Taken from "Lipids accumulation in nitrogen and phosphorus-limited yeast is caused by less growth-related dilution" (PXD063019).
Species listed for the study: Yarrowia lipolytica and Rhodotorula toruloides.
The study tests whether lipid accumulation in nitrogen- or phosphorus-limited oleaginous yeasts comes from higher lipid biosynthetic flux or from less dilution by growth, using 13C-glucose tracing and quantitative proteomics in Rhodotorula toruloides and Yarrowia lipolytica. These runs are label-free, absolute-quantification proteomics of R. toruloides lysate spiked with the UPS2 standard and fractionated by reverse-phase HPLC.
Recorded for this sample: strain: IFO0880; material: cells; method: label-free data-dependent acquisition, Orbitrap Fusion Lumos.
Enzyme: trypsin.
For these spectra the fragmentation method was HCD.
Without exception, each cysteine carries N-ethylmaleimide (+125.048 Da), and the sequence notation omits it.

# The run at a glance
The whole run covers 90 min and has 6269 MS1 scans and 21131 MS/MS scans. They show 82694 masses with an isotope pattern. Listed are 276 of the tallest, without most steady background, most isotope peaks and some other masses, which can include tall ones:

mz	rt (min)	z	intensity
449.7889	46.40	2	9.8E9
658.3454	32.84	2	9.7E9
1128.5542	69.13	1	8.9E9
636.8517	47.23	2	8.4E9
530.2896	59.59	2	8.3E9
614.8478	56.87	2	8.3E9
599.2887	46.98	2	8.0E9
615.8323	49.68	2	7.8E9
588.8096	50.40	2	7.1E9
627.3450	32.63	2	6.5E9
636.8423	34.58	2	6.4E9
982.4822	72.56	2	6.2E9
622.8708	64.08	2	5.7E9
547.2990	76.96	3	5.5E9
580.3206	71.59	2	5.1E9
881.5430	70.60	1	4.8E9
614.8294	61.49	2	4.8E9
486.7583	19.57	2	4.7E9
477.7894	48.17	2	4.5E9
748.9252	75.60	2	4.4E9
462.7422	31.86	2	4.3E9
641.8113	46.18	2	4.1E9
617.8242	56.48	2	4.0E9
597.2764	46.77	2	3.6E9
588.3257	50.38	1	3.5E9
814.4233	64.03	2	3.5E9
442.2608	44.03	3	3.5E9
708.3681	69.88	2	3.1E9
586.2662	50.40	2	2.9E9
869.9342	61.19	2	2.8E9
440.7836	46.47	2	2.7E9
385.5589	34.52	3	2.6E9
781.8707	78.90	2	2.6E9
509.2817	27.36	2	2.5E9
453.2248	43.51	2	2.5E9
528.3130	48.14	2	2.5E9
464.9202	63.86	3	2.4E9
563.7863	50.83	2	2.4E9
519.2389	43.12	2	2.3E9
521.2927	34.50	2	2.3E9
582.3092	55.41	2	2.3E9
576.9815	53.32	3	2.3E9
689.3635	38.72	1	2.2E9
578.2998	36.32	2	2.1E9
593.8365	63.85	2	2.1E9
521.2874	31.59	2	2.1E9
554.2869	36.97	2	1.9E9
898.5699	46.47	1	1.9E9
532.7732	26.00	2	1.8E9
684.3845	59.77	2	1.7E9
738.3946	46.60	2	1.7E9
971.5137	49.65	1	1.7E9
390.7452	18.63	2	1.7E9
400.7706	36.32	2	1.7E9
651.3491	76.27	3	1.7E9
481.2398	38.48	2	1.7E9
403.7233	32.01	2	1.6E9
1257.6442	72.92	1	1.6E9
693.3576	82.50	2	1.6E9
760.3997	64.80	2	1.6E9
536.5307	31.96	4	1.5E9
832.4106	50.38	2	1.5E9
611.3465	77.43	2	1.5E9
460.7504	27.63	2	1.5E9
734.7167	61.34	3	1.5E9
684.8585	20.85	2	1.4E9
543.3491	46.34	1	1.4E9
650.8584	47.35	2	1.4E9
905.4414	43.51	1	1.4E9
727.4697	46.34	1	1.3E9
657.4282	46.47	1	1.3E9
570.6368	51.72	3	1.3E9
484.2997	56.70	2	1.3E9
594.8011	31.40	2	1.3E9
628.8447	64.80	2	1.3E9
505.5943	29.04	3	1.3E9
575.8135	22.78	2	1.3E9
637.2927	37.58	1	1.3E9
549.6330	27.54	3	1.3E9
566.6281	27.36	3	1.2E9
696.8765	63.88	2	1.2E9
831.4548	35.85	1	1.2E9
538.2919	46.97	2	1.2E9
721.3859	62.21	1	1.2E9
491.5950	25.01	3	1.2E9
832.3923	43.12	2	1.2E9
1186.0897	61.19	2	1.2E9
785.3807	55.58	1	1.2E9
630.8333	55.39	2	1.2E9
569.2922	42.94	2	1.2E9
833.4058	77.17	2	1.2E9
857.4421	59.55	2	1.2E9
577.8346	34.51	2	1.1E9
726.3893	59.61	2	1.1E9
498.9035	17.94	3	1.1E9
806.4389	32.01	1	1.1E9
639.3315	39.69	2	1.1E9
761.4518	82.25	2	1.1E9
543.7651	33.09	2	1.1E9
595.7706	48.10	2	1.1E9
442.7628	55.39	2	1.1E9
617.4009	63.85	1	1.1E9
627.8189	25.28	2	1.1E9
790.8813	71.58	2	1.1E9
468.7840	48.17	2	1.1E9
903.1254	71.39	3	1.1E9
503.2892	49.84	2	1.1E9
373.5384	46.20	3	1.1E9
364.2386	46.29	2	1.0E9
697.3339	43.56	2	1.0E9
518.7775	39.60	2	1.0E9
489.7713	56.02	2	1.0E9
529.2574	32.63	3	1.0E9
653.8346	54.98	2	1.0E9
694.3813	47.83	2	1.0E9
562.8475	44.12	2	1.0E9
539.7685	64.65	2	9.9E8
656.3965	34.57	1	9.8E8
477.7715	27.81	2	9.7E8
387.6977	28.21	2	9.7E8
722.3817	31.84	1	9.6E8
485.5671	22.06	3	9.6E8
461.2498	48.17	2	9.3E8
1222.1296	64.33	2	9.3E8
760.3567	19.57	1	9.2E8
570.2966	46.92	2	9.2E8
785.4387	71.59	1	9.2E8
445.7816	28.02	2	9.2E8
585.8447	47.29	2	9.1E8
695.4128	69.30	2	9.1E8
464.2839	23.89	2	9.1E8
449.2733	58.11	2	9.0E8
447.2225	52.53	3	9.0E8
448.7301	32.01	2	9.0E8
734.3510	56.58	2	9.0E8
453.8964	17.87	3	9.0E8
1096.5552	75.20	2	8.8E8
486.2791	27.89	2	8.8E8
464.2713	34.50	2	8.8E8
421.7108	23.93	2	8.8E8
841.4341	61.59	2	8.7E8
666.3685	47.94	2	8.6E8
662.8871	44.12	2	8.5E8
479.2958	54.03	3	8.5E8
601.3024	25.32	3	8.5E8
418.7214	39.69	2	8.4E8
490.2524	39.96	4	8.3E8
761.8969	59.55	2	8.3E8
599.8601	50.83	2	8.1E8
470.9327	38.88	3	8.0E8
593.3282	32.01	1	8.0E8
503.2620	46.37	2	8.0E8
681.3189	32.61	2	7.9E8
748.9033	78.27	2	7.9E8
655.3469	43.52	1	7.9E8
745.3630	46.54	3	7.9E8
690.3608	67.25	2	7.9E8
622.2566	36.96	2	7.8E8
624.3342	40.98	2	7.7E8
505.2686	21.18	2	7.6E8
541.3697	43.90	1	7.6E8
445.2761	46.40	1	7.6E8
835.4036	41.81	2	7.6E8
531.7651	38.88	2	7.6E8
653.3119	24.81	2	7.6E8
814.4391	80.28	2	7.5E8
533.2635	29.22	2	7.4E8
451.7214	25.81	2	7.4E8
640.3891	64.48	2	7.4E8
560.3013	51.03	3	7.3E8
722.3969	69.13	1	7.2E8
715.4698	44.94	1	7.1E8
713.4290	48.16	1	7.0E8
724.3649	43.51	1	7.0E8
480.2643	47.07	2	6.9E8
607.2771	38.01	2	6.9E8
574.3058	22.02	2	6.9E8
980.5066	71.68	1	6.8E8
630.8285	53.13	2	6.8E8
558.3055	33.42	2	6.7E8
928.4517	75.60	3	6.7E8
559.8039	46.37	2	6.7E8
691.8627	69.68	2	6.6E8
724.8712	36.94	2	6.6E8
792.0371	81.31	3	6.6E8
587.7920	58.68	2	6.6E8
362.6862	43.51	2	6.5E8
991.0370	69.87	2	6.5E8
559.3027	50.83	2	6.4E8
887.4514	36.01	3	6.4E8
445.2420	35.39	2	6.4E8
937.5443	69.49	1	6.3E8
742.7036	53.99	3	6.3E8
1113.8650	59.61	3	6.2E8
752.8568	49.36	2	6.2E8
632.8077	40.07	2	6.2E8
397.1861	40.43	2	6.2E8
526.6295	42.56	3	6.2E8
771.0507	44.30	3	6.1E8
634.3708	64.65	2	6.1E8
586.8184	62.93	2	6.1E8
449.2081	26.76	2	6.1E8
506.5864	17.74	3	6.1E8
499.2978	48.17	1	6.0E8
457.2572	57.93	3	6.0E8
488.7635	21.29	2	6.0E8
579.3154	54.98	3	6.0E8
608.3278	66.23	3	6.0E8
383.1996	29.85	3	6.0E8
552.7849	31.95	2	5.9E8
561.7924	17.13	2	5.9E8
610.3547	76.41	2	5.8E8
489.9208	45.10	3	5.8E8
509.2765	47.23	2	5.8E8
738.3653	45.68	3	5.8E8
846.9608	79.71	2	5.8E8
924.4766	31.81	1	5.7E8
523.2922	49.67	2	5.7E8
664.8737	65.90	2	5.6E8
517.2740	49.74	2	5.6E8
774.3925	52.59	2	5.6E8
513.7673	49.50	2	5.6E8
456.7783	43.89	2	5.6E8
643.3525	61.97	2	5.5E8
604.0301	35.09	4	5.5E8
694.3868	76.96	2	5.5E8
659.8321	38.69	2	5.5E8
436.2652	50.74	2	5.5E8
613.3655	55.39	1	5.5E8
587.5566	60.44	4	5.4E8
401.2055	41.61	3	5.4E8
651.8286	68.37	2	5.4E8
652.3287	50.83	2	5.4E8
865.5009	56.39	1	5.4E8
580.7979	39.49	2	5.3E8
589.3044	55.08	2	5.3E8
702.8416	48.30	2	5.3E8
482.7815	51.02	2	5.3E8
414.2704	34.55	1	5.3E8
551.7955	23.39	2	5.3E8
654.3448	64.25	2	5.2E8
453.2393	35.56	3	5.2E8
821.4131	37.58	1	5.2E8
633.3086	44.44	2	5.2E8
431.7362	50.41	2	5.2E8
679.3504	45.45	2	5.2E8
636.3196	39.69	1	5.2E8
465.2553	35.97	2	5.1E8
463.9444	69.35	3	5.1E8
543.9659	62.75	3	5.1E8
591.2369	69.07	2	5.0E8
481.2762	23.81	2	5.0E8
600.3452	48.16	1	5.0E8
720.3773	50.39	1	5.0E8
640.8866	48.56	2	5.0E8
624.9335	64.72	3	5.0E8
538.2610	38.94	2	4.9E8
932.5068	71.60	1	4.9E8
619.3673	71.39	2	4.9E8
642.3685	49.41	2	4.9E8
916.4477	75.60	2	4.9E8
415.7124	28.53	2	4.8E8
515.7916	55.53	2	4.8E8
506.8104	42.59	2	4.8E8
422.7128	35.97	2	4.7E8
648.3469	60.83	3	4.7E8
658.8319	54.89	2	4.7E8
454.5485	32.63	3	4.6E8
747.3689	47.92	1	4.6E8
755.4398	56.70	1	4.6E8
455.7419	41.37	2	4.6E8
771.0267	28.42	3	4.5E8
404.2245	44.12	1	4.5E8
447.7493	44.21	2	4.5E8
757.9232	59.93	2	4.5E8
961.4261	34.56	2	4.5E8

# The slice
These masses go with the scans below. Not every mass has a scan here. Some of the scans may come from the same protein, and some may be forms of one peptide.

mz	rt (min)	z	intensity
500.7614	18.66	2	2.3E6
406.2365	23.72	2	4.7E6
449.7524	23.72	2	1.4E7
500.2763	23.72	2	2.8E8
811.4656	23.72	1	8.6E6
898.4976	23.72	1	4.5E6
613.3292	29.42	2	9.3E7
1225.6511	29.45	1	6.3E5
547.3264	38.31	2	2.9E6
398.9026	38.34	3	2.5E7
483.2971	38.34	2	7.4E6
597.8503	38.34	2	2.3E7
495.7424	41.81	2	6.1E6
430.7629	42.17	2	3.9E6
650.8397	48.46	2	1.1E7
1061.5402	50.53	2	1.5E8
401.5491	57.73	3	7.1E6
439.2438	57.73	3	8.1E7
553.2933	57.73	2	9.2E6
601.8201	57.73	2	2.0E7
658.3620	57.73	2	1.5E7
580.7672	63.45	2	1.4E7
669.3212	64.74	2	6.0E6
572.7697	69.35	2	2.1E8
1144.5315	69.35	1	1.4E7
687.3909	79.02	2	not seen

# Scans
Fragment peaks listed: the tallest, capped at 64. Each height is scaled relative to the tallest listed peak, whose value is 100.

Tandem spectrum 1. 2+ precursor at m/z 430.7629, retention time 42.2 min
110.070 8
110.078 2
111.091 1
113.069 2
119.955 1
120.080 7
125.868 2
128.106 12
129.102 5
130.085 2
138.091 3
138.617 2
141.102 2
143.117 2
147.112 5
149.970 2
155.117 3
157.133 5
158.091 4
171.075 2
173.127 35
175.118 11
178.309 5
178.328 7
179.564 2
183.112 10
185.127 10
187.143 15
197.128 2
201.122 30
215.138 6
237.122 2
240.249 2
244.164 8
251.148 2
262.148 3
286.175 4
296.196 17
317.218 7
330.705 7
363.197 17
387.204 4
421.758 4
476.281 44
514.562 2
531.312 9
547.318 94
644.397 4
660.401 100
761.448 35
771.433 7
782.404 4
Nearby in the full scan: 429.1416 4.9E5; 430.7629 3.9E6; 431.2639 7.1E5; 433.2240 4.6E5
Peptide: VTIALTSR
Est. probability: 99%
Labelled peaks: y1 at 175.118; y2 at 262.148; y3 at 363.197; y4 at 476.281; y5 at 547.318; y6 at 660.401; y6++ at 330.705; y7 at 761.448; b2 at 201.122; y1-NH3 at 158.091; b2-H2O at 183.112; b3-H2O at 296.196; a2 at 173.127; parent-H2O++ at 421.758; internal IA-CO at 157.133; internal IA at 185.127; internal TI-CO at 187.143; internal TI-H2O at 197.128; internal TI at 215.138; internal TIA at 286.175

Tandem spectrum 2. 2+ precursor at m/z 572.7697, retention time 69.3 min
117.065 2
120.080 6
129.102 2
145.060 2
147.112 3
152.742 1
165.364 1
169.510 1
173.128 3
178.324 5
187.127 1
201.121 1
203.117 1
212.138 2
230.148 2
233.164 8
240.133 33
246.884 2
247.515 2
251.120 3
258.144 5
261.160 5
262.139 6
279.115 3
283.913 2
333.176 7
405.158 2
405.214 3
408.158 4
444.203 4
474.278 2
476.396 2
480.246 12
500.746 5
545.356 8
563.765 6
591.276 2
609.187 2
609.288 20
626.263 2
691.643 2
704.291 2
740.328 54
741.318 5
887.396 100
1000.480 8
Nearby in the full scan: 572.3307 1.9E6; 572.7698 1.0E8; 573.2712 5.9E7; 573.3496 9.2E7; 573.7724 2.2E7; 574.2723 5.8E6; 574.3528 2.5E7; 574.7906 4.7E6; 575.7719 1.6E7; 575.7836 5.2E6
Peptide: GSIFMEFADK
Est. probability: 99%
Labelled peaks: y1 at 147.112; y2 at 262.139; y3 at 333.176; y4 at 480.246; y5 at 609.288; y6 at 740.328; y7 at 887.396; y7++ at 444.203; y8 at 1000.480; y8++ at 500.746; b2 at 145.060; b3 at 258.144; b4 at 405.214; y1-H2O at 129.102; y5-H2O at 591.276; b3-H2O at 240.133; a2 at 117.065; a3 at 230.148; parent-H2O++ at 563.765; internal SI-CO at 173.128; internal SI at 201.121; internal IF-CO at 233.164; internal FM-CO at 251.120; internal IF at 261.160; internal FM at 279.115; internal FME at 408.158; immonium F at 120.080

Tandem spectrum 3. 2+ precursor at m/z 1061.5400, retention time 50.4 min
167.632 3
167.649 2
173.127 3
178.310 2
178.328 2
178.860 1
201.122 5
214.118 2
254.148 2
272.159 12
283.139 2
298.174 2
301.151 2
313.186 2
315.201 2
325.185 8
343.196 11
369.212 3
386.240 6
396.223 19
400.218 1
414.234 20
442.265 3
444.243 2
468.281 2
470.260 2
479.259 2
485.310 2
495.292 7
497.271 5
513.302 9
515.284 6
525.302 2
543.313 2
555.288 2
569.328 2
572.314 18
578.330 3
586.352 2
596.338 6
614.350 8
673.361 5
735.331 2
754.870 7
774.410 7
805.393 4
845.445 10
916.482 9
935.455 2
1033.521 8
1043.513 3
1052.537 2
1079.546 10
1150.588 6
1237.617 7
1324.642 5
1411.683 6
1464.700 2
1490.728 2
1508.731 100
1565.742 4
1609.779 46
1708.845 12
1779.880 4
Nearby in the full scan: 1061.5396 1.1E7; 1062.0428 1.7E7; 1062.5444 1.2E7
Peptide: SLAAAVTPSSSAYAATTPGTAAR
Est. probability: 99%
Labelled peaks: y6 at 572.314; y7 at 673.361; y8 at 774.410; y9 at 845.445; y10 at 916.482; y11 at 1079.546; y12 at 1150.588; y13 at 1237.617; y14 at 1324.642; y15 at 1411.683; y16 at 1508.731; y16++ at 754.870; y17 at 1609.779; y17++ at 805.393; y18 at 1708.845; y19 at 1779.880; b2 at 201.122; b3 at 272.159; b4 at 343.196; b5 at 414.234; b6 at 513.302; b7 at 614.350; y6-NH3 at 555.288; y16-H2O at 1490.728; b3-H2O at 254.148; b4-H2O at 325.185; b5-H2O at 396.223; b6-H2O at 495.292; b7-H2O at 596.338; a2 at 173.127; a4 at 315.201; a5 at 386.240; a6 at 485.310; a7 at 586.352; parent-H2O++ at 1052.537; internal AAA at 214.118; internal VTP at 298.174; internal GTAA at 301.151; internal AAAV at 313.186; internal AVTP at 369.212

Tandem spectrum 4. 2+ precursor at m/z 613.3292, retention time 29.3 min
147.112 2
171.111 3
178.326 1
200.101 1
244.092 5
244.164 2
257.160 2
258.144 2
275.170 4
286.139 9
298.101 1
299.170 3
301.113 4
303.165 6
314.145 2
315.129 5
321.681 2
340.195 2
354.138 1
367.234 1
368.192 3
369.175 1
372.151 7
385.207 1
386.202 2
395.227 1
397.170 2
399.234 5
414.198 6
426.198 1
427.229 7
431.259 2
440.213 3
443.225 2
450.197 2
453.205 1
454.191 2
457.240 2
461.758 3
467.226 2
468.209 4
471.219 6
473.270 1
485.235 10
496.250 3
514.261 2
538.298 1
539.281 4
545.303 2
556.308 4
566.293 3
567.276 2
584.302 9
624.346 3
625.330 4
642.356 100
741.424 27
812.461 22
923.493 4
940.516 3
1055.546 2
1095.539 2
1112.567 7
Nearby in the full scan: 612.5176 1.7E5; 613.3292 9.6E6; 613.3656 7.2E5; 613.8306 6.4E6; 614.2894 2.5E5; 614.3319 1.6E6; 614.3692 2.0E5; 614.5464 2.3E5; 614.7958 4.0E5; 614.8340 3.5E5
Peptide: LGDQAVPNGVQK
Est. probability: 99%
Labelled peaks: y1 at 147.112; y2 at 275.170; y4 at 431.259; y5 at 545.303; y6 at 642.356; y6++ at 321.681; y7 at 741.424; y8 at 812.461; y9 at 940.516; y10 at 1055.546; y11 at 1112.567; b2 at 171.111; b3 at 286.139; b4 at 414.198; b5 at 485.235; b6 at 584.302; y2-H2O at 257.160; y6-NH3 at 625.330; y9-NH3 at 923.493; y11-NH3 at 1095.539; b4-NH3 at 397.170; b5-H2O at 467.226; b5-NH3 at 468.209; b6-H2O at 566.293; b6-NH3 at 567.276; a3 at 258.144; a4 at 386.202; a5 at 457.240; a6 at 556.308; internal QA at 200.101; internal DQ at 244.092; internal QAV at 299.170; internal GDQ at 301.113; internal DQA at 315.129; internal VPNG at 368.192; internal GDQA at 372.151; internal PNGVQ at 496.250

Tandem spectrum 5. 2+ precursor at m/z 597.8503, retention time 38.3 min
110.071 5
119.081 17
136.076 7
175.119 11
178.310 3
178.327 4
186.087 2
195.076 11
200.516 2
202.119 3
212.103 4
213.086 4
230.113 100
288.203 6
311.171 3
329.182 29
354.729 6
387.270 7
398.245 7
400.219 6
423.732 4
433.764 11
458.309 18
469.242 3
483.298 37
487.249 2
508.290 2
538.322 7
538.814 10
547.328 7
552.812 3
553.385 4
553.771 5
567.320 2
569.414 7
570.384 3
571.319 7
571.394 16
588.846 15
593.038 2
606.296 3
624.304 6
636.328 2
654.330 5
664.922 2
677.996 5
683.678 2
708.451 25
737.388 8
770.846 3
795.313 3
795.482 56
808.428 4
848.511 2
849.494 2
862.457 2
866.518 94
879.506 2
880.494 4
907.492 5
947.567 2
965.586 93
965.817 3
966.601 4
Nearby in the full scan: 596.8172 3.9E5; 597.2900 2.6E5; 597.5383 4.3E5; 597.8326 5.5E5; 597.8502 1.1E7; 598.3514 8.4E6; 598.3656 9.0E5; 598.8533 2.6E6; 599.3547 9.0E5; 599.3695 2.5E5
Peptide: TQVASHIAVLR
Est. probability: 99%
Labelled peaks: y1 at 175.119; y2 at 288.203; y3 at 387.270; y4 at 458.309; y5 at 571.394; y6 at 708.451; y6++ at 354.729; y7 at 795.482; y7++ at 398.245; y8 at 866.518; y8++ at 433.764; y9 at 965.586; y9++ at 483.298; y10++ at 547.328; b2 at 230.113; b3 at 329.182; b4 at 400.219; b5 at 487.249; b6 at 624.304; b7 at 737.388; b8 at 808.428; b9 at 907.492; y8-H2O at 848.511; y8-NH3 at 849.494; y9-H2O at 947.567; y10-H2O++ at 538.322; y10-NH3++ at 538.814; b2-H2O at 212.103; b2-NH3 at 213.086; b3-H2O at 311.171; b5-H2O at 469.242; b6-H2O at 606.296; a2 at 202.119; a9 at 879.506; parent-H2O++ at 588.846; immonium H at 110.071

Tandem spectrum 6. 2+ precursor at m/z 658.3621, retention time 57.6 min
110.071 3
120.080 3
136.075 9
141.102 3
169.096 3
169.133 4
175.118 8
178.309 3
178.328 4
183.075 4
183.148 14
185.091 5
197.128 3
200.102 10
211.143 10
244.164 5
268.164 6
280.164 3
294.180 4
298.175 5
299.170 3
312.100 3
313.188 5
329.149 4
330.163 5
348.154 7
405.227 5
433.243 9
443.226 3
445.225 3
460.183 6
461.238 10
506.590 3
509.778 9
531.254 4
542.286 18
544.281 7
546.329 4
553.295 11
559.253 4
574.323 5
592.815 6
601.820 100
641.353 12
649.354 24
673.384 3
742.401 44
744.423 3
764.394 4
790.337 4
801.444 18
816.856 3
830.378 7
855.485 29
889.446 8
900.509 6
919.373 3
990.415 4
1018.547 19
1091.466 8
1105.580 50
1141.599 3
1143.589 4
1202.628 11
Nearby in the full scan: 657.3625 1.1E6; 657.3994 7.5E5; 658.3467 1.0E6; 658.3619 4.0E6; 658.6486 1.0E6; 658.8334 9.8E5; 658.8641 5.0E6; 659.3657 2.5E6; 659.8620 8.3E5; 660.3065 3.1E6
Peptide: LPSYLTVHMVR
Est. probability: 99%
Labelled peaks: y1 at 175.118; y3 at 405.227; y4 at 542.286; y5 at 641.353; y6 at 742.401; y7 at 855.485; y8 at 1018.547; y8++ at 509.778; y9 at 1105.580; y9++ at 553.295; y10 at 1202.628; y10++ at 601.820; b2 at 211.143; b3 at 298.175; b4 at 461.238; b5 at 574.323; b10 at 1141.599; y10-H2O++ at 592.815; b3-H2O at 280.164; b4-H2O at 443.226; a2 at 183.148; a4 at 433.243; a5 at 546.329; parent-H2O++ at 649.354; internal PS at 185.091; internal PSY at 348.154; immonium H at 110.071; immonium Y at 136.075

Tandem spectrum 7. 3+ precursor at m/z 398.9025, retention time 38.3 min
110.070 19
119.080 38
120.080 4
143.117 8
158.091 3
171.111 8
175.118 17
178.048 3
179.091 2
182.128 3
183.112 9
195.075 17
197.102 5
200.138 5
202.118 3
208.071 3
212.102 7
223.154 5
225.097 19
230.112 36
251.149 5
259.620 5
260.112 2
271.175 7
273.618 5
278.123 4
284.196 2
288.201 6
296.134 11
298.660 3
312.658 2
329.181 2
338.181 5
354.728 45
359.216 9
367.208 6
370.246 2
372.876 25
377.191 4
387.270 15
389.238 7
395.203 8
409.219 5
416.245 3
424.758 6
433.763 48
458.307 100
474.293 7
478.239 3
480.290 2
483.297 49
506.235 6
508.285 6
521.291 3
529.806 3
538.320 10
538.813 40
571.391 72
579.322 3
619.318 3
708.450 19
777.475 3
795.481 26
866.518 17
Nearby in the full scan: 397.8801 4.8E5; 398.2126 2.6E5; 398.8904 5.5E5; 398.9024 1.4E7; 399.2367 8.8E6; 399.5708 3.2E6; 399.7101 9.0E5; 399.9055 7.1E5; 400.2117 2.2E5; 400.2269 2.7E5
Same neutral mass as scan 5, at another charge and at about the same time. Shared peaks include that scan's y4, y5, y6, y6++, y7, y8, y8++ and y9++.
Peptide: TQVASHIAVLR
Est. probability: 99%
Labelled peaks: y1 at 175.118; y2 at 288.201; y3 at 387.270; y4 at 458.307; y5 at 571.391; y6 at 708.450; y6++ at 354.728; y7 at 795.481; y8 at 866.518; y8++ at 433.763; y9++ at 483.297; b2 at 230.112; b3 at 329.181; b6++ at 312.658; y1-NH3 at 158.091; y2-NH3 at 271.175; y3-NH3 at 370.246; y7-H2O at 777.475; y7-H2O++ at 389.238; y8-H2O++ at 424.758; y9-H2O++ at 474.293; y10-H2O++ at 538.320; y10-NH3++ at 538.813; b2-H2O at 212.102; a2 at 202.118; internal VA-CO at 143.117; internal VA at 171.111; internal SH-CO at 197.102; internal HI-CO at 223.154; internal SH at 225.097; internal HI at 251.149; internal ASH-H2O at 278.123; internal IAV at 284.196; internal ASH at 296.134; internal SHI at 338.181; internal VASH at 395.203; internal ASHI at 409.219; immonium H at 110.070

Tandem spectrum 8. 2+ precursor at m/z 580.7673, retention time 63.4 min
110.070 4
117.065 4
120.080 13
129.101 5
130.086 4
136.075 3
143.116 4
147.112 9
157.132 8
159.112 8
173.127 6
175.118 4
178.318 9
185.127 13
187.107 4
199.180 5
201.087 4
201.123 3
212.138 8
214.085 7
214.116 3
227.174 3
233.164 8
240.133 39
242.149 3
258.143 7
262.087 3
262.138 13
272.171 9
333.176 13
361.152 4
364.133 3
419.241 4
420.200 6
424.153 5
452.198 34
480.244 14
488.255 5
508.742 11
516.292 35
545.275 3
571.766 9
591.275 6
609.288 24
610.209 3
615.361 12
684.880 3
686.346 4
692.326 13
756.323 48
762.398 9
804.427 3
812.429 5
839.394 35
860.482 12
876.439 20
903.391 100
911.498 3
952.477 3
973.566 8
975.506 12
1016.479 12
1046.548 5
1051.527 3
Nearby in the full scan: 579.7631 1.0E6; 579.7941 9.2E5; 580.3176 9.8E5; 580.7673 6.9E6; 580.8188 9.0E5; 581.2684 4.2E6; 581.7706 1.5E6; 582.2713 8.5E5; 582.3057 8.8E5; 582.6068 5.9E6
Compared with scan 2, this peptide measures about 16.00 Da heavier. Shared peaks include that scan's b3, y1, y2, y3, y4 and y5. Shifted by that mass, divided by the ion's charge: that scan's y6 to 756.323, y7 to 903.391, y7++ to 452.198, y8 to 1016.479, y8++ to 508.742.
Peptide: GSIFM[Oxidation]EFADK
Est. probability: 99%
Labelled peaks: y1 at 147.112; y2 at 262.138; y3 at 333.176; y4 at 480.244; y5 at 609.288; y6 at 756.323; y7 at 903.391; y7++ at 452.198; y8 at 1016.479; y8++ at 508.742; b3 at 258.143; y1-H2O at 129.101; y1-NH3 at 130.086; y5-H2O at 591.275; y6-CH4SO at 692.326; y7-CH4SO at 839.394; y7-CH4SO++ at 420.200; y8-CH4SO at 952.477; b3-H2O at 240.133; a2 at 117.065; parent-H2O++ at 571.766; internal SI-CO at 173.127; internal SI at 201.123; internal FM[Oxidation]E at 424.153; immonium F at 120.080

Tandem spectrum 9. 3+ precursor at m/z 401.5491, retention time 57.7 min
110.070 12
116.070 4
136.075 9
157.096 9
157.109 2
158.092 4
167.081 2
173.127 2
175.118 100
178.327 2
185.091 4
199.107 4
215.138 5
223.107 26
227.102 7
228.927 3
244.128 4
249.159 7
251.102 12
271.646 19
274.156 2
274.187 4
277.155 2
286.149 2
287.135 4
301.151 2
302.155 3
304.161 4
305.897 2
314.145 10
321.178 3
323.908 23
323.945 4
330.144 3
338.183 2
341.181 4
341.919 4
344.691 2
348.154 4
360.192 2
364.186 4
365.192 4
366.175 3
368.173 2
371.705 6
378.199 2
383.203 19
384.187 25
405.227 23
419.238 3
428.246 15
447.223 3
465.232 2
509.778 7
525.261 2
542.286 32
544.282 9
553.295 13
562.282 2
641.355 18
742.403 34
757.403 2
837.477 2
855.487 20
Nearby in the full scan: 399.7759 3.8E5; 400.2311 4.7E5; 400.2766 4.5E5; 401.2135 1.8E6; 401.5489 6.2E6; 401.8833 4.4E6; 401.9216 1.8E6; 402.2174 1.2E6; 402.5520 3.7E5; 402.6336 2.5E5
Compared with scan 6, this peptide measures about 113.08 Da lighter. The two peak together, so the shorter may have broken off the longer in the ion source. Shared peaks include scan 6's y1, y3, y4, y5, y6, y7, y8++ and y9++. Moved by the same mass: scan 6's b3 to 185.091 (b2 here), b4 to 348.154 (b3 here).
Peptide: PSYLTVHMVR
Est. probability: 99%
Labelled peaks: y1 at 175.118; y2 at 274.187; y3 at 405.227; y4 at 542.286; y4++ at 271.646; y5 at 641.355; y5++ at 321.178; y6 at 742.403; y6++ at 371.705; y7 at 855.487; y7++ at 428.246; y8++ at 509.778; y9++ at 553.295; b2 at 185.091; b3 at 348.154; b5 at 562.282; b8++ at 465.232; y1-H2O at 157.109; y1-NH3 at 158.092; y4-NH3 at 525.261; y7-H2O at 837.477; y7-H2O++ at 419.238; b2-H2O at 167.081; b3-H2O at 330.144; a2 at 157.096; internal LT at 215.138; internal SY-CO at 223.107; internal YL-CO at 249.159; internal SY at 251.102; internal YL at 277.155; internal TVH at 338.183; internal YLT-H2O at 360.192; internal SYL at 364.186; internal VHM at 368.173; internal YLT at 378.199; immonium H at 110.070; immonium Y at 136.075

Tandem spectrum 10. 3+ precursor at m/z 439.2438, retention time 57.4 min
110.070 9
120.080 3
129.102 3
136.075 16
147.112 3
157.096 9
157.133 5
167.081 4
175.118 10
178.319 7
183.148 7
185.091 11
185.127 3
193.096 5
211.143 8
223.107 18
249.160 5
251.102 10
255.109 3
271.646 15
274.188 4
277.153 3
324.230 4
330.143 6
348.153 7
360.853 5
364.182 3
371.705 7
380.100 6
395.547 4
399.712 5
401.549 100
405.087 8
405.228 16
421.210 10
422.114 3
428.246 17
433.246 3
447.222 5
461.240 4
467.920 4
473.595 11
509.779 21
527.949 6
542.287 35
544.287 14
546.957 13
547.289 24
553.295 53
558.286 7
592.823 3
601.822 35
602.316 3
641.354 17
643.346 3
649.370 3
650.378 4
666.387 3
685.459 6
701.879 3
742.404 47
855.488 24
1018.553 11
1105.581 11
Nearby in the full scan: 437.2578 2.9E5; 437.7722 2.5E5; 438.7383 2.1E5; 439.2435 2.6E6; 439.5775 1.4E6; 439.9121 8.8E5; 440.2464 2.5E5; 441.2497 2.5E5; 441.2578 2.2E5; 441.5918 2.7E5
The same neutral mass as scan 6, at another charge and at about the same time. The peaks in common include scan 6's y5, y6, y7, y8, y8++, y9, y9++ and y10++.
Peptide: LPSYLTVHMVR
Est. probability: 99%
Labelled peaks: y1 at 175.118; y2 at 274.188; y3 at 405.228; y4 at 542.287; y4++ at 271.646; y5 at 641.354; y6 at 742.404; y6++ at 371.705; y7 at 855.488; y7++ at 428.246; y8 at 1018.553; y8++ at 509.779; y9 at 1105.581; y9++ at 553.295; y10++ at 601.822; y10+++ at 401.549; b2 at 211.143; b4 at 461.240; y9-H2O++ at 544.287; y10-H2O++ at 592.823; a2 at 183.148; parent-H2O+++ at 433.246; internal PS-CO at 157.096; internal PS-H2O at 167.081; internal PS at 185.091; internal SY-CO at 223.107; internal YL-CO at 249.160; internal SY at 251.102; internal YL at 277.153; internal PSY-H2O at 330.143; internal PSY at 348.153; immonium H at 110.070; immonium Y at 136.075

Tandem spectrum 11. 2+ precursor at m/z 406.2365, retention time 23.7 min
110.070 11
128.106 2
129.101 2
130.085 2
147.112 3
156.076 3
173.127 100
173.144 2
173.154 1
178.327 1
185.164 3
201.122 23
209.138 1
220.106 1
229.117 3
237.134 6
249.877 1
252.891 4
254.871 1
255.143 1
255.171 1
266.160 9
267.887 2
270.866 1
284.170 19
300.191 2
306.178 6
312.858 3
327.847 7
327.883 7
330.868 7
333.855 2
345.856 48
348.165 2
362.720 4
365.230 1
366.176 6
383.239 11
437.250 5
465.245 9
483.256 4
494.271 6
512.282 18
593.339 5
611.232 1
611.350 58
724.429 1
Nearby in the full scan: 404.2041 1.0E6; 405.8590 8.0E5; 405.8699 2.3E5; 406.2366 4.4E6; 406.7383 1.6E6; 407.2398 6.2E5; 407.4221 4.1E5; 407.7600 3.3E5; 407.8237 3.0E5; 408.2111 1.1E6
Peptide: SLVEVHK
Est. probability: 99%
Labelled peaks: y1 at 147.112; y2 at 284.170; y3 at 383.239; y4 at 512.282; y5 at 611.350; y5++ at 306.178; y6 at 724.429; y6++ at 362.720; b2 at 201.122; b3 at 300.191; y1-H2O at 129.101; y1-NH3 at 130.085; y2-H2O at 266.160; y3-H2O at 365.230; y4-H2O at 494.271; y5-H2O at 593.339; a2 at 173.127; internal VH-CO at 209.138; internal VE at 229.117; internal VH at 237.134; internal EVH-H2O at 348.165; internal EVH at 366.176; internal VEVH at 465.245; immonium H at 110.070

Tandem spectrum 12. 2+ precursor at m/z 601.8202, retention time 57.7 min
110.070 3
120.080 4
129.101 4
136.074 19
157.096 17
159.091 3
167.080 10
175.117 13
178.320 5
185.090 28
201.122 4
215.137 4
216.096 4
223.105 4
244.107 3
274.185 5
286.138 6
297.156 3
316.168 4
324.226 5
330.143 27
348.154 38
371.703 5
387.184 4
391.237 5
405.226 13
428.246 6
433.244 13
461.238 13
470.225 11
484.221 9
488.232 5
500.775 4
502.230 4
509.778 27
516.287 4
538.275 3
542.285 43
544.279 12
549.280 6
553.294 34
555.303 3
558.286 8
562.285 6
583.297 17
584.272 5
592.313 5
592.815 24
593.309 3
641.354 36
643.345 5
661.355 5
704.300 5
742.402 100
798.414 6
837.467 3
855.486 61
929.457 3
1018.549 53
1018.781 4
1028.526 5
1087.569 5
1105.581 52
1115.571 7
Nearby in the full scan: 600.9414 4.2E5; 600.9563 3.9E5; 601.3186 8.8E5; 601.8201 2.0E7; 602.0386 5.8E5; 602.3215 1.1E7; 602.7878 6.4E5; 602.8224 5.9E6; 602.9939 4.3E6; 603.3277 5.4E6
Same neutral mass as scan 9, at another charge and at about the same time. Shared peaks include scan 9's y4, y5, y6, y6++, y7, y7++, y8++ and y9++.
Peptide: PSYLTVHMVR
Est. probability: 99%
Labelled peaks: y1 at 175.117; y2 at 274.185; y3 at 405.226; y4 at 542.285; y5 at 641.354; y6 at 742.402; y6++ at 371.703; y7 at 855.486; y7++ at 428.246; y8 at 1018.549; y8++ at 509.778; y9 at 1105.581; y9++ at 553.294; b2 at 185.090; b3 at 348.154; b4 at 461.238; b5 at 562.285; b6 at 661.355; b7 at 798.414; b8 at 929.457; b9 at 1028.526; y7-H2O at 837.467; y8-H2O++ at 500.775; y9-H2O at 1087.569; b2-H2O at 167.080; b3-H2O at 330.143; b5-H2O at 544.279; b6-H2O at 643.345; a2 at 157.096; a4 at 433.244; parent-H2O++ at 592.815; parent-NH3++ at 593.309; internal TV at 201.122; internal LT at 215.137; immonium H at 110.070; immonium Y at 136.074

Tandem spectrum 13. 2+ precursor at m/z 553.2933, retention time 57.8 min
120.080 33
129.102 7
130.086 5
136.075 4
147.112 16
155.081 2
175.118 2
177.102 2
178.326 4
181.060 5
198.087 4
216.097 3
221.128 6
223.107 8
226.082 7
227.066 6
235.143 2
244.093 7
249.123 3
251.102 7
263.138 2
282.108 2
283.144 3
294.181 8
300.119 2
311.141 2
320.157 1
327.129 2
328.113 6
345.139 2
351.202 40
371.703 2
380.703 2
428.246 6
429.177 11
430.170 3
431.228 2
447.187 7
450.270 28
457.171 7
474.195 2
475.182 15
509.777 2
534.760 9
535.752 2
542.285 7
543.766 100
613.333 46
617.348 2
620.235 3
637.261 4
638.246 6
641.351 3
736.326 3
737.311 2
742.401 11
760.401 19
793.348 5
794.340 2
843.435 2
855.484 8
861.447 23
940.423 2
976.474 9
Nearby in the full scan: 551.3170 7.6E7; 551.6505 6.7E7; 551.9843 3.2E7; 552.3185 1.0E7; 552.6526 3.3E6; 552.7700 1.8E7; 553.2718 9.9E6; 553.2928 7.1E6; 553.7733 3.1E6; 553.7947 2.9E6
Relative to scan 9, this peptide measures about 97.05 Da lighter. The two peak together, so the shorter may have broken off the longer in the ion source. The peaks in common include scan 9's y1, y4, y5, y6, y6++, y7, y7++ and y8++. Moved by the same mass: that scan's b3 to 251.102 (b2 here).
Peptide: SYLTVHMVR
Est. probability: 85%
Labelled peaks: y1 at 175.118; y4 at 542.285; y5 at 641.351; y6 at 742.401; y6++ at 371.703; y7 at 855.484; y7++ at 428.246; y8++ at 509.777; b2 at 251.102; a2 at 223.107; immonium Y at 136.075

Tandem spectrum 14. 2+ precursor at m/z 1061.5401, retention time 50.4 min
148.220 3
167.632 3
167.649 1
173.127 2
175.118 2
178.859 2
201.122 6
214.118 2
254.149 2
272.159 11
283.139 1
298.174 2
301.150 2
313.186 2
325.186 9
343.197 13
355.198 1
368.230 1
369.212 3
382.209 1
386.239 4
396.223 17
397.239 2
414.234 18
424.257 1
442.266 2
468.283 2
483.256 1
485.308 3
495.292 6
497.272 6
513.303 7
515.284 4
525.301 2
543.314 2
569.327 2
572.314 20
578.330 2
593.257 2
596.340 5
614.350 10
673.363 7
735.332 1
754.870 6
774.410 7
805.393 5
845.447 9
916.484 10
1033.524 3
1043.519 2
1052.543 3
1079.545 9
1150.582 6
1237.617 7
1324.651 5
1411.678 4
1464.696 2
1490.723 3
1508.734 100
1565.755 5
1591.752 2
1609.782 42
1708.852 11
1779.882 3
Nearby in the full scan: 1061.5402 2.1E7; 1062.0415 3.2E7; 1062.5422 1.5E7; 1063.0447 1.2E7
The same precursor as scan 3 and at about the same time. The peaks in common include scan 3's y14, y15, y16, y16++, y17, y17++, y18 and y19.
Peptide: SLAAAVTPSSSAYAATTPGTAAR
Est. probability: 99%
Labelled peaks: y1 at 175.118; y6 at 572.314; y7 at 673.363; y8 at 774.410; y9 at 845.447; y10 at 916.484; y11 at 1079.545; y12 at 1150.582; y13 at 1237.617; y14 at 1324.651; y15 at 1411.678; y16 at 1508.734; y16++ at 754.870; y17 at 1609.782; y17++ at 805.393; y18 at 1708.852; y19 at 1779.882; b2 at 201.122; b3 at 272.159; b4 at 343.197; b5 at 414.234; b6 at 513.303; b7 at 614.350; y16-H2O at 1490.723; b3-H2O at 254.149; b4-H2O at 325.186; b5-H2O at 396.223; b6-H2O at 495.292; b7-H2O at 596.340; a2 at 173.127; a5 at 386.239; a6 at 485.308; parent-H2O++ at 1052.543; internal AAA at 214.118; internal VTP at 298.174; internal GTAA at 301.150; internal AAAV at 313.186; internal AVTP at 369.212; internal PSSSAY at 593.257

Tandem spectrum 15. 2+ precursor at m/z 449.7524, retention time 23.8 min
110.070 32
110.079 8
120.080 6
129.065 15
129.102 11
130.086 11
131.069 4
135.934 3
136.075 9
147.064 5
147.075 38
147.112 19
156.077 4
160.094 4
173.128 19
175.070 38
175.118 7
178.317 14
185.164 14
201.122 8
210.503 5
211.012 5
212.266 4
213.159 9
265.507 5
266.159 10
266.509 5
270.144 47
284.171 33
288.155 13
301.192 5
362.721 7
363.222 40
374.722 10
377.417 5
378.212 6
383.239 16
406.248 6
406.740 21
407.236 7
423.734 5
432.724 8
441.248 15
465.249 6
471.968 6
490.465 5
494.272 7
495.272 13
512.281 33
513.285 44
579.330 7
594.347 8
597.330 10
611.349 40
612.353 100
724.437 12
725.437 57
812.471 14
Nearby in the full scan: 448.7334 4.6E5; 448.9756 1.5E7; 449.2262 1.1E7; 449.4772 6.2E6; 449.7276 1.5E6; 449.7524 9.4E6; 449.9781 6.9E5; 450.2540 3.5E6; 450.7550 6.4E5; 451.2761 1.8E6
Relative to scan 11, this peptide measures about 87.03 Da heavier. The two peak together, so the shorter may have broken off the longer in the ion source. Recurring here: scan 11's y1, y2, y3, y4, y5, y6 and y6++. Shifted by that mass: scan 11's b2 to 288.155 (b3 here).
Peptide: SSLVEVHK
Est. probability: 99%
Labelled peaks: y1 at 147.112; y2 at 284.171; y3 at 383.239; y4 at 512.281; y5 at 611.349; y6 at 724.437; y6++ at 362.721; b2 at 175.070; b3 at 288.155; y1-H2O at 129.102; y1-NH3 at 130.086; y2-H2O at 266.159; y4-H2O at 494.272; b3-H2O at 270.144; b6-H2O at 597.330; a2 at 147.075; internal SL-CO at 173.128; internal LV-CO at 185.164; internal SL at 201.122; internal LV at 213.159; immonium H at 110.070

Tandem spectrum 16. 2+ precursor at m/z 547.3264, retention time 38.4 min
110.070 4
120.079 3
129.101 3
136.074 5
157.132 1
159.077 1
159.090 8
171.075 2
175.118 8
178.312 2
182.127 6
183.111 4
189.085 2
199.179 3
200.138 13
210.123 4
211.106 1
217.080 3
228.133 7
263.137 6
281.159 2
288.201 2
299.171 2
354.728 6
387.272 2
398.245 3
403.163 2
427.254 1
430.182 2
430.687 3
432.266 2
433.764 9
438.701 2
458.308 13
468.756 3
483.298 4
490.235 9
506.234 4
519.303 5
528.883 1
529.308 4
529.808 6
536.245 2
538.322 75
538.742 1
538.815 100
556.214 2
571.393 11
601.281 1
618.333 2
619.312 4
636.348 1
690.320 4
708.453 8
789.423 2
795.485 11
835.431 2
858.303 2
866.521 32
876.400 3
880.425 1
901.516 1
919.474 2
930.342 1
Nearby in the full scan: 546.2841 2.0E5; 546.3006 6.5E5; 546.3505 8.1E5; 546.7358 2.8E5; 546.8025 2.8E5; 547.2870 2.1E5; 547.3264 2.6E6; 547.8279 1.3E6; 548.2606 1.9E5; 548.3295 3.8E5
Compared with scan 7, this peptide measures about 101.05 Da lighter. The peaks in common include that scan's y4, y5, y6, y6++, y7, y8, y8++ and y9++. Moved by the same mass: that scan's b3 to 228.133 (b2 here).
Peptide: QVASHIAVLR
Est. probability: 99%
Labelled peaks: y1 at 175.118; y2 at 288.201; y3 at 387.272; y4 at 458.308; y5 at 571.393; y6 at 708.453; y6++ at 354.728; y7 at 795.485; y7++ at 398.245; y8 at 866.521; y8++ at 433.764; y9++ at 483.298; b2 at 228.133; b3 at 299.171; b6 at 636.348; b2-H2O at 210.123; b2-NH3 at 211.106; b3-H2O at 281.159; b5-NH3 at 506.234; b6-H2O at 618.333; b6-NH3 at 619.312; b8-NH3 at 789.423; b9-H2O at 901.516; a2 at 200.138; parent-H2O++ at 538.322; parent-NH3++ at 538.815; internal AS at 159.077; immonium H at 110.070

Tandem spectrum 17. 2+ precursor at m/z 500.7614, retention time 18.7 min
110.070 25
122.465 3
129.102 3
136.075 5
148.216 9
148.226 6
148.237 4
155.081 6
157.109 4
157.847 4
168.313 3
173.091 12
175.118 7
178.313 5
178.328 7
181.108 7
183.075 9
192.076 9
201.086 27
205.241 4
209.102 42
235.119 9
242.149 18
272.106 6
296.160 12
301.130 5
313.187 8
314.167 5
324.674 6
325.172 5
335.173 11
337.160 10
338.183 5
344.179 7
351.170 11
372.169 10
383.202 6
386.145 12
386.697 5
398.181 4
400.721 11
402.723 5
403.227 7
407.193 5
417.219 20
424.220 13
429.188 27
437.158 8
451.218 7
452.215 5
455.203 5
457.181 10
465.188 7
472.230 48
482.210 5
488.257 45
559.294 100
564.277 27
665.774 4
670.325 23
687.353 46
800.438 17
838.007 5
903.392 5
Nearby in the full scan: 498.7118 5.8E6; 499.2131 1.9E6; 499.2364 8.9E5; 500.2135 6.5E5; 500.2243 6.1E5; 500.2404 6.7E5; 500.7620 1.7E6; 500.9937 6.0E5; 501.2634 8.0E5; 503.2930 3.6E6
Peptide: EALQAANAGR
Est. probability: 99%
Labelled peaks: y1 at 175.118; y4 at 417.219; y5 at 488.257; y6 at 559.294; y7 at 687.353; y7++ at 344.179; y8 at 800.438; y8++ at 400.721; b2 at 201.086; b3 at 314.167; y1-H2O at 157.109; y7-NH3 at 670.325; b2-H2O at 183.075; b3-H2O at 296.160; b4-H2O at 424.220; a2 at 173.091; internal LQ at 242.149; internal ALQ at 313.187

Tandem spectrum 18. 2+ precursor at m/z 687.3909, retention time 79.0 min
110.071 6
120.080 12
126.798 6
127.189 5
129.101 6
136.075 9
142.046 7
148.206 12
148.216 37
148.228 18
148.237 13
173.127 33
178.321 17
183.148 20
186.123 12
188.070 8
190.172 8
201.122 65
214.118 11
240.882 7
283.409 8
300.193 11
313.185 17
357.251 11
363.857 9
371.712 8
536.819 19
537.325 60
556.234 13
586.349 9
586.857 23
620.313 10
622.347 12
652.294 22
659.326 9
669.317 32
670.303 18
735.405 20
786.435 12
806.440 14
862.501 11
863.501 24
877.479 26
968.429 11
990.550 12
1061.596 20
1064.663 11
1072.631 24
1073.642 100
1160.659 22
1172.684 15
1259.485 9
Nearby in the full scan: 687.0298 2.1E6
Peptide: NVVALAAGFVDGLK
Est. probability: 90%
Labelled peaks: y7 at 735.405; y8 at 806.440; y9 at 877.479; y10 at 990.550; y11 at 1061.596; y12 at 1160.659; b2 at 214.118; b3 at 313.185; y1-H2O at 129.101; y3-NH3 at 300.193; b7-NH3 at 622.347; a2 at 186.123; immonium F at 120.080

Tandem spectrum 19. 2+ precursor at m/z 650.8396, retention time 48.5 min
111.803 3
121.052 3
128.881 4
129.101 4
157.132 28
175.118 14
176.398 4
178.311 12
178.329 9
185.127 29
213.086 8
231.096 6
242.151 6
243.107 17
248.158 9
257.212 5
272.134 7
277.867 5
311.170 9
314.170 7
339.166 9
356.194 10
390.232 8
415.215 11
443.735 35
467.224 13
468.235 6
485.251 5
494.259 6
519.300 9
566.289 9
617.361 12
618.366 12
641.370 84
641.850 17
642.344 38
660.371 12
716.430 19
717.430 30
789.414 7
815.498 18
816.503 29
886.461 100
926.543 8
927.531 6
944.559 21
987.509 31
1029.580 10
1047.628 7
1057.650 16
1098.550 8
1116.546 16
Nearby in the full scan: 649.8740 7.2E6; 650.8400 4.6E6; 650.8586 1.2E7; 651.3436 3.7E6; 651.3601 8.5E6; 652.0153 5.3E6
Peptide: ALETPEGTVLDR
Est. probability: 99%
Labelled peaks: y1 at 175.118; y6 at 660.371; y7 at 789.414; y8 at 886.461; y8++ at 443.735; y9 at 987.509; y9++ at 494.259; y10 at 1116.546; b2 at 185.127; b3 at 314.170; b4 at 415.215; y2-H2O at 272.134; y9-H2O++ at 485.251; y10-H2O at 1098.550; a2 at 157.132

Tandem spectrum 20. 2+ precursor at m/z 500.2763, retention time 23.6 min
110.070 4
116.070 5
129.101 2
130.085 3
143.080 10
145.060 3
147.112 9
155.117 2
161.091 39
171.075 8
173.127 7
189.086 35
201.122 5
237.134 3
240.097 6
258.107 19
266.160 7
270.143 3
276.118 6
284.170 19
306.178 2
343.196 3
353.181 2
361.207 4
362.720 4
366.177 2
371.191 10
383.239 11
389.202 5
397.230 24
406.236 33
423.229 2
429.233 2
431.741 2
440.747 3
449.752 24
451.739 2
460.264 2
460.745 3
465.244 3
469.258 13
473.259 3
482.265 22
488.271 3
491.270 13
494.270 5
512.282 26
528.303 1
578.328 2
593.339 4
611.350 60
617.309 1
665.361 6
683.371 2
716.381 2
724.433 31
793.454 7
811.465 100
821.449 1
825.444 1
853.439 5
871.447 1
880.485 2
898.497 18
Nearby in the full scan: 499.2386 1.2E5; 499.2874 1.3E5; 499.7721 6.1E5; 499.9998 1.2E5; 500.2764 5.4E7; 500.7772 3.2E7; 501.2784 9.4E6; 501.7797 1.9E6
Against scan 15, the neutral mass is about 101.05 Da heavier. The two peak together, so the shorter may have broken off the longer in the ion source. Recurring here: scan 15's y1, y2, y3, y4, y5, y6 and y6++. Shifted by that mass: scan 15's b2 to 276.118 (b3 here), b3 to 389.202 (b4 here).
Peptide: TSSLVEVHK
Est. probability: 99%
Labelled peaks: y1 at 147.112; y2 at 284.170; y3 at 383.239; y4 at 512.282; y5 at 611.350; y5++ at 306.178; y6 at 724.433; y6++ at 362.720; y7 at 811.465; y7++ at 406.236; y8 at 898.497; y8++ at 449.752; b2 at 189.086; b3 at 276.118; b4 at 389.202; b5 at 488.271; b6 at 617.309; b7 at 716.381; b8 at 853.439; y1-H2O at 129.101; y1-NH3 at 130.085; y2-H2O at 266.160; y4-H2O at 494.270; y5-H2O at 593.339; y7-H2O at 793.454; y7-H2O++ at 397.230; y8-H2O at 880.485; y8-H2O++ at 440.747; b2-H2O at 171.075; b3-H2O at 258.107; b4-H2O at 371.191; a2 at 161.091; a4 at 361.207; a8 at 825.444; parent-H2O++ at 491.270; internal SL-CO at 173.127; internal SL at 201.122; internal VH at 237.134; internal EVH at 366.177; internal SLVE at 429.233; internal VEVH at 465.244; immonium H at 110.070

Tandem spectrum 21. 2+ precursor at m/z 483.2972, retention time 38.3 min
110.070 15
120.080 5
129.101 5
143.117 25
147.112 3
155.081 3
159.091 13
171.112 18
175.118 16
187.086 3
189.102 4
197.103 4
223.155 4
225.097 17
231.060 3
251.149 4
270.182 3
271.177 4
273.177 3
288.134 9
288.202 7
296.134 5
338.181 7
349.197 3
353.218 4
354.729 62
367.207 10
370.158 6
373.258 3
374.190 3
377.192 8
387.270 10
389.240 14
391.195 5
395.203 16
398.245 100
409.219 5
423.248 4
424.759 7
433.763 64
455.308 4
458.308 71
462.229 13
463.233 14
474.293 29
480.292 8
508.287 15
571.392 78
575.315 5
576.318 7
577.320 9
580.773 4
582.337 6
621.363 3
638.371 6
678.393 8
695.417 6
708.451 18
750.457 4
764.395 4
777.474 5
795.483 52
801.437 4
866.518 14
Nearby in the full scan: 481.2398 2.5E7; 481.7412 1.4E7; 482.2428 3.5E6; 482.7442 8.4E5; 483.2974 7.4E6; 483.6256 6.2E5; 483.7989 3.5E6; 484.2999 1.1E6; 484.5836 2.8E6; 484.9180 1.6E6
Against scan 16, this peptide measures about 128.06 Da lighter. Shared peaks include that scan's y4, y5, y6, y6++, y7, y7++, y8 and y8++. Moved by the same mass: that scan's b3 to 171.112 (b2 here), b6 to 508.287 (b5 here).
Peptide: VASHIAVLR
Est. probability: 99%
Labelled peaks: y1 at 175.118; y2 at 288.202; y3 at 387.270; y4 at 458.308; y5 at 571.392; y6 at 708.451; y6++ at 354.729; y7 at 795.483; y7++ at 398.245; y8 at 866.518; y8++ at 433.763; b2 at 171.112; b4 at 395.203; b5 at 508.287; b7 at 678.393; y2-NH3 at 271.177; y7-H2O at 777.474; y7-H2O++ at 389.240; y8-H2O++ at 424.759; b4-H2O at 377.192; b4-H2O++ at 189.102; a2 at 143.117; a4 at 367.207; a5 at 480.292; parent-H2O++ at 474.293; internal SH-CO at 197.103; internal HI-CO at 223.155; internal SH at 225.097; internal HI at 251.149; internal ASH at 296.134; internal SHI at 338.181; internal ASHI at 409.219; immonium H at 110.070

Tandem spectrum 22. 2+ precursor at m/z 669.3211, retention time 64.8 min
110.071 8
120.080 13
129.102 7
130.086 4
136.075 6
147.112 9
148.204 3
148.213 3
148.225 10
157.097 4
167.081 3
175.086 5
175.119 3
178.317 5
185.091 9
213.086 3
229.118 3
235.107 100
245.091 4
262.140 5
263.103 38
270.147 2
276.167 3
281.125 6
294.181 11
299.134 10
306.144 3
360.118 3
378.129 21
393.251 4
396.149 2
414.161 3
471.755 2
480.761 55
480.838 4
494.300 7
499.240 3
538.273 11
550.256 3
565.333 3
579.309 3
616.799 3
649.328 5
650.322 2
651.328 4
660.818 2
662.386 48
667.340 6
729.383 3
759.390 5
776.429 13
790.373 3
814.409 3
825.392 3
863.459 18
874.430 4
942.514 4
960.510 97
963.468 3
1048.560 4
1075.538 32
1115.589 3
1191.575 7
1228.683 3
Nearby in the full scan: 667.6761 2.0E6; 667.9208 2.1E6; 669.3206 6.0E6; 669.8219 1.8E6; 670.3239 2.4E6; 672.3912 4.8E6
Peptide: DFDPSNPATVFK
Est. probability: 99%
Labelled peaks: y1 at 147.112; y2 at 294.181; y3 at 393.251; y4 at 494.300; y5 at 565.333; y6 at 662.386; y7 at 776.429; y8 at 863.459; y9 at 960.510; y9++ at 480.761; y10 at 1075.538; y10++ at 538.273; b2 at 263.103; b3 at 378.129; y1-H2O at 129.102; y1-NH3 at 130.086; y9-H2O++ at 471.755; b2-H2O at 245.091; b3-H2O at 360.118; a2 at 235.107; internal PS-CO at 157.097; internal PS-H2O at 167.081; internal PS at 185.091; internal DP at 213.086; internal PAT at 270.147; internal PSN-H2O at 281.125; internal PSN at 299.134; internal DPSN at 414.161; immonium F at 120.080

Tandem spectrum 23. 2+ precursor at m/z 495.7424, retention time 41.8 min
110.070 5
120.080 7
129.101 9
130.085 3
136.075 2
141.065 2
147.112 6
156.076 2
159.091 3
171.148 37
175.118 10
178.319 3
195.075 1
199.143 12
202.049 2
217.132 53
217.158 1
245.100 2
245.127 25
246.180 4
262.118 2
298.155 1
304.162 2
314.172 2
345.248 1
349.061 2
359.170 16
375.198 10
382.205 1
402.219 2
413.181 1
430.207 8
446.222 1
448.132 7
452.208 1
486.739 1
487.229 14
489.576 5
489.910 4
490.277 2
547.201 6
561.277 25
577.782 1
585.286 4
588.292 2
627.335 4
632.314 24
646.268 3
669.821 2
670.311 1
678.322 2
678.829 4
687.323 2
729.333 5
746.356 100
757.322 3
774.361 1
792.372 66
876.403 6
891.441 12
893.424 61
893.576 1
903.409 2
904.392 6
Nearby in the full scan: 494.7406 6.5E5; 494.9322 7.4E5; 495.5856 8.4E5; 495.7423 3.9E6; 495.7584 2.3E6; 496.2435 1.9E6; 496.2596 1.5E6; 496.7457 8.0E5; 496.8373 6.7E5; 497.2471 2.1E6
Peptide: PFNAWAER
Est. probability: 99%
Labelled peaks: y1 at 175.118; y2 at 304.162; y3 at 375.198; y4 at 561.277; y5 at 632.314; y6 at 746.356; y7 at 893.424; b2 at 245.127; b3 at 359.170; b4 at 430.207; b6 at 687.323; y6-NH3 at 729.333; y7-NH3 at 876.403; b4-NH3 at 413.181; a2 at 217.132; parent-H2O++ at 486.739; parent-NH3++ at 487.229; internal FN at 262.118; immonium F at 120.080; immonium W at 159.091

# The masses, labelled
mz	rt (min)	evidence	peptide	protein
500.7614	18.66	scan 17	EALQAANAGR	Citrate synthase (A0A0K3CQ20)
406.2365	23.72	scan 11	SLVEVHK	BY PROTMAP: gi|472588334|gb|EMS25806.1| lupus La protein [Rhodosporidium toruloides NP11] gi|647396121|emb|CDR38144.1| RHTO0S03e04522g1_1 [Rhodosporidium toruloides] (A0A0K3C894)
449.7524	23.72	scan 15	SSLVEVHK	BY PROTMAP: gi|472588334|gb|EMS25806.1| lupus La protein [Rhodosporidium toruloides NP11] gi|647396121|emb|CDR38144.1| RHTO0S03e04522g1_1 [Rhodosporidium toruloides] (A0A0K3C894)
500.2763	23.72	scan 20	TSSLVEVHK	BY PROTMAP: gi|472588334|gb|EMS25806.1| lupus La protein [Rhodosporidium toruloides NP11] gi|647396121|emb|CDR38144.1| RHTO0S03e04522g1_1 [Rhodosporidium toruloides] (A0A0K3C894)
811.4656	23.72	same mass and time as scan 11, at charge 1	SLVEVHK	BY PROTMAP: gi|472588334|gb|EMS25806.1| lupus La protein [Rhodosporidium toruloides NP11] gi|647396121|emb|CDR38144.1| RHTO0S03e04522g1_1 [Rhodosporidium toruloides] (A0A0K3C894)
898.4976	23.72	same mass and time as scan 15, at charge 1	SSLVEVHK	BY PROTMAP: gi|472588334|gb|EMS25806.1| lupus La protein [Rhodosporidium toruloides NP11] gi|647396121|emb|CDR38144.1| RHTO0S03e04522g1_1 [Rhodosporidium toruloides] (A0A0K3C894)
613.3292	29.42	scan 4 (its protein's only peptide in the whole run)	LGDQAVPNGVQK	FGENESH: predicted gene_9.268 protein (A0A0K3CPE4) (rests on one peptide)
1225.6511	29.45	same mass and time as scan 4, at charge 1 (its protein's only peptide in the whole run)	LGDQAVPNGVQK	FGENESH: predicted gene_9.268 protein (A0A0K3CPE4) (rests on one peptide)
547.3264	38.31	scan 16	QVASHIAVLR	Citrate synthase (A0A0K3CQ20)
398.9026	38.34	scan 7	TQVASHIAVLR	Citrate synthase (A0A0K3CQ20)
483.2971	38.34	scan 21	VASHIAVLR	Citrate synthase (A0A0K3CQ20)
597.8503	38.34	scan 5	TQVASHIAVLR	Citrate synthase (A0A0K3CQ20)
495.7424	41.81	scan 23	PFNAWAER	BY PROTMAP: gi|472588334|gb|EMS25806.1| lupus La protein [Rhodosporidium toruloides NP11] gi|647396121|emb|CDR38144.1| RHTO0S03e04522g1_1 [Rhodosporidium toruloides] (A0A0K3C894)
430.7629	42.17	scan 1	VTIALTSR	Citrate synthase (A0A0K3CQ20)
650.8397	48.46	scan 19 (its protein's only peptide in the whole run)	ALETPEGTVLDR	Putative mitochondrion protein (A0A2T0A778) (rests on one peptide)
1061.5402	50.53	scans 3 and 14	SLAAAVTPSSSAYAATTPGTAAR	Citrate synthase (A0A0K3CQ20)
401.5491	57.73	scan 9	PSYLTVHMVR	Ubiquitin carboxyl-terminal hydrolase (A0A0K3CP40)
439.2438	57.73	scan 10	LPSYLTVHMVR	Ubiquitin carboxyl-terminal hydrolase (A0A0K3CP40)
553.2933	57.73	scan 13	SYLTVHMVR	Ubiquitin carboxyl-terminal hydrolase (A0A0K3CP40)
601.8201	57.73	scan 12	PSYLTVHMVR	Ubiquitin carboxyl-terminal hydrolase (A0A0K3CP40)
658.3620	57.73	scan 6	LPSYLTVHMVR	Ubiquitin carboxyl-terminal hydrolase (A0A0K3CP40)
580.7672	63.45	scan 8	GSIFM[Oxidation]EFADK	BY PROTMAP: gi|472588334|gb|EMS25806.1| lupus La protein [Rhodosporidium toruloides NP11] gi|647396121|emb|CDR38144.1| RHTO0S03e04522g1_1 [Rhodosporidium toruloides] (A0A0K3C894)
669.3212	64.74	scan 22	DFDPSNPATVFK	Ubiquitin carboxyl-terminal hydrolase (A0A0K3CP40)
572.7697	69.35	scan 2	GSIFMEFADK	BY PROTMAP: gi|472588334|gb|EMS25806.1| lupus La protein [Rhodosporidium toruloides NP11] gi|647396121|emb|CDR38144.1| RHTO0S03e04522g1_1 [Rhodosporidium toruloides] (A0A0K3C894)
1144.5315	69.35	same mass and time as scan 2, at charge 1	GSIFMEFADK	BY PROTMAP: gi|472588334|gb|EMS25806.1| lupus La protein [Rhodosporidium toruloides NP11] gi|647396121|emb|CDR38144.1| RHTO0S03e04522g1_1 [Rhodosporidium toruloides] (A0A0K3C894)
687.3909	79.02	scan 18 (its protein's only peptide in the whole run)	NVVALAAGFVDGLK	Glycerol-3-phosphate dehydrogenase [NAD(+)] (A0A0K3CC60) (rests on one peptide)

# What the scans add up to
- Scans 1, 3, 5, 7, 14, 16, 17 and 21: 6 peptides of Citrate synthase (FGENESH: predicted gene_15.240, A0A0K3CQ20). These scans cover residues 441-448, 574-583, 1274-1284 and 1416-1438 of its 1563 residues.
- Scans 2, 8, 11, 15, 20 and 23: 5 peptides of BY PROTMAP: gi|472588334|gb|EMS25806.1| lupus La protein [Rhodosporidium toruloides NP11] gi|647396121|emb|CDR38144.1| RHTO0S03e04522g1_1 [Rhodosporidium toruloides] (FGENESH: predicted gene_1.683, A0A0K3C894). These scans cover residues 108-116, 217-226 and 286-293 of its 565 residues.
- Scans 6, 9, 10, 12, 13 and 22: 4 peptides of Ubiquitin carboxyl-terminal hydrolase (FGENESH: predicted gene_13.148, A0A0K3CP40). These scans cover residues 19-30 and 298-308 of its 533 residues.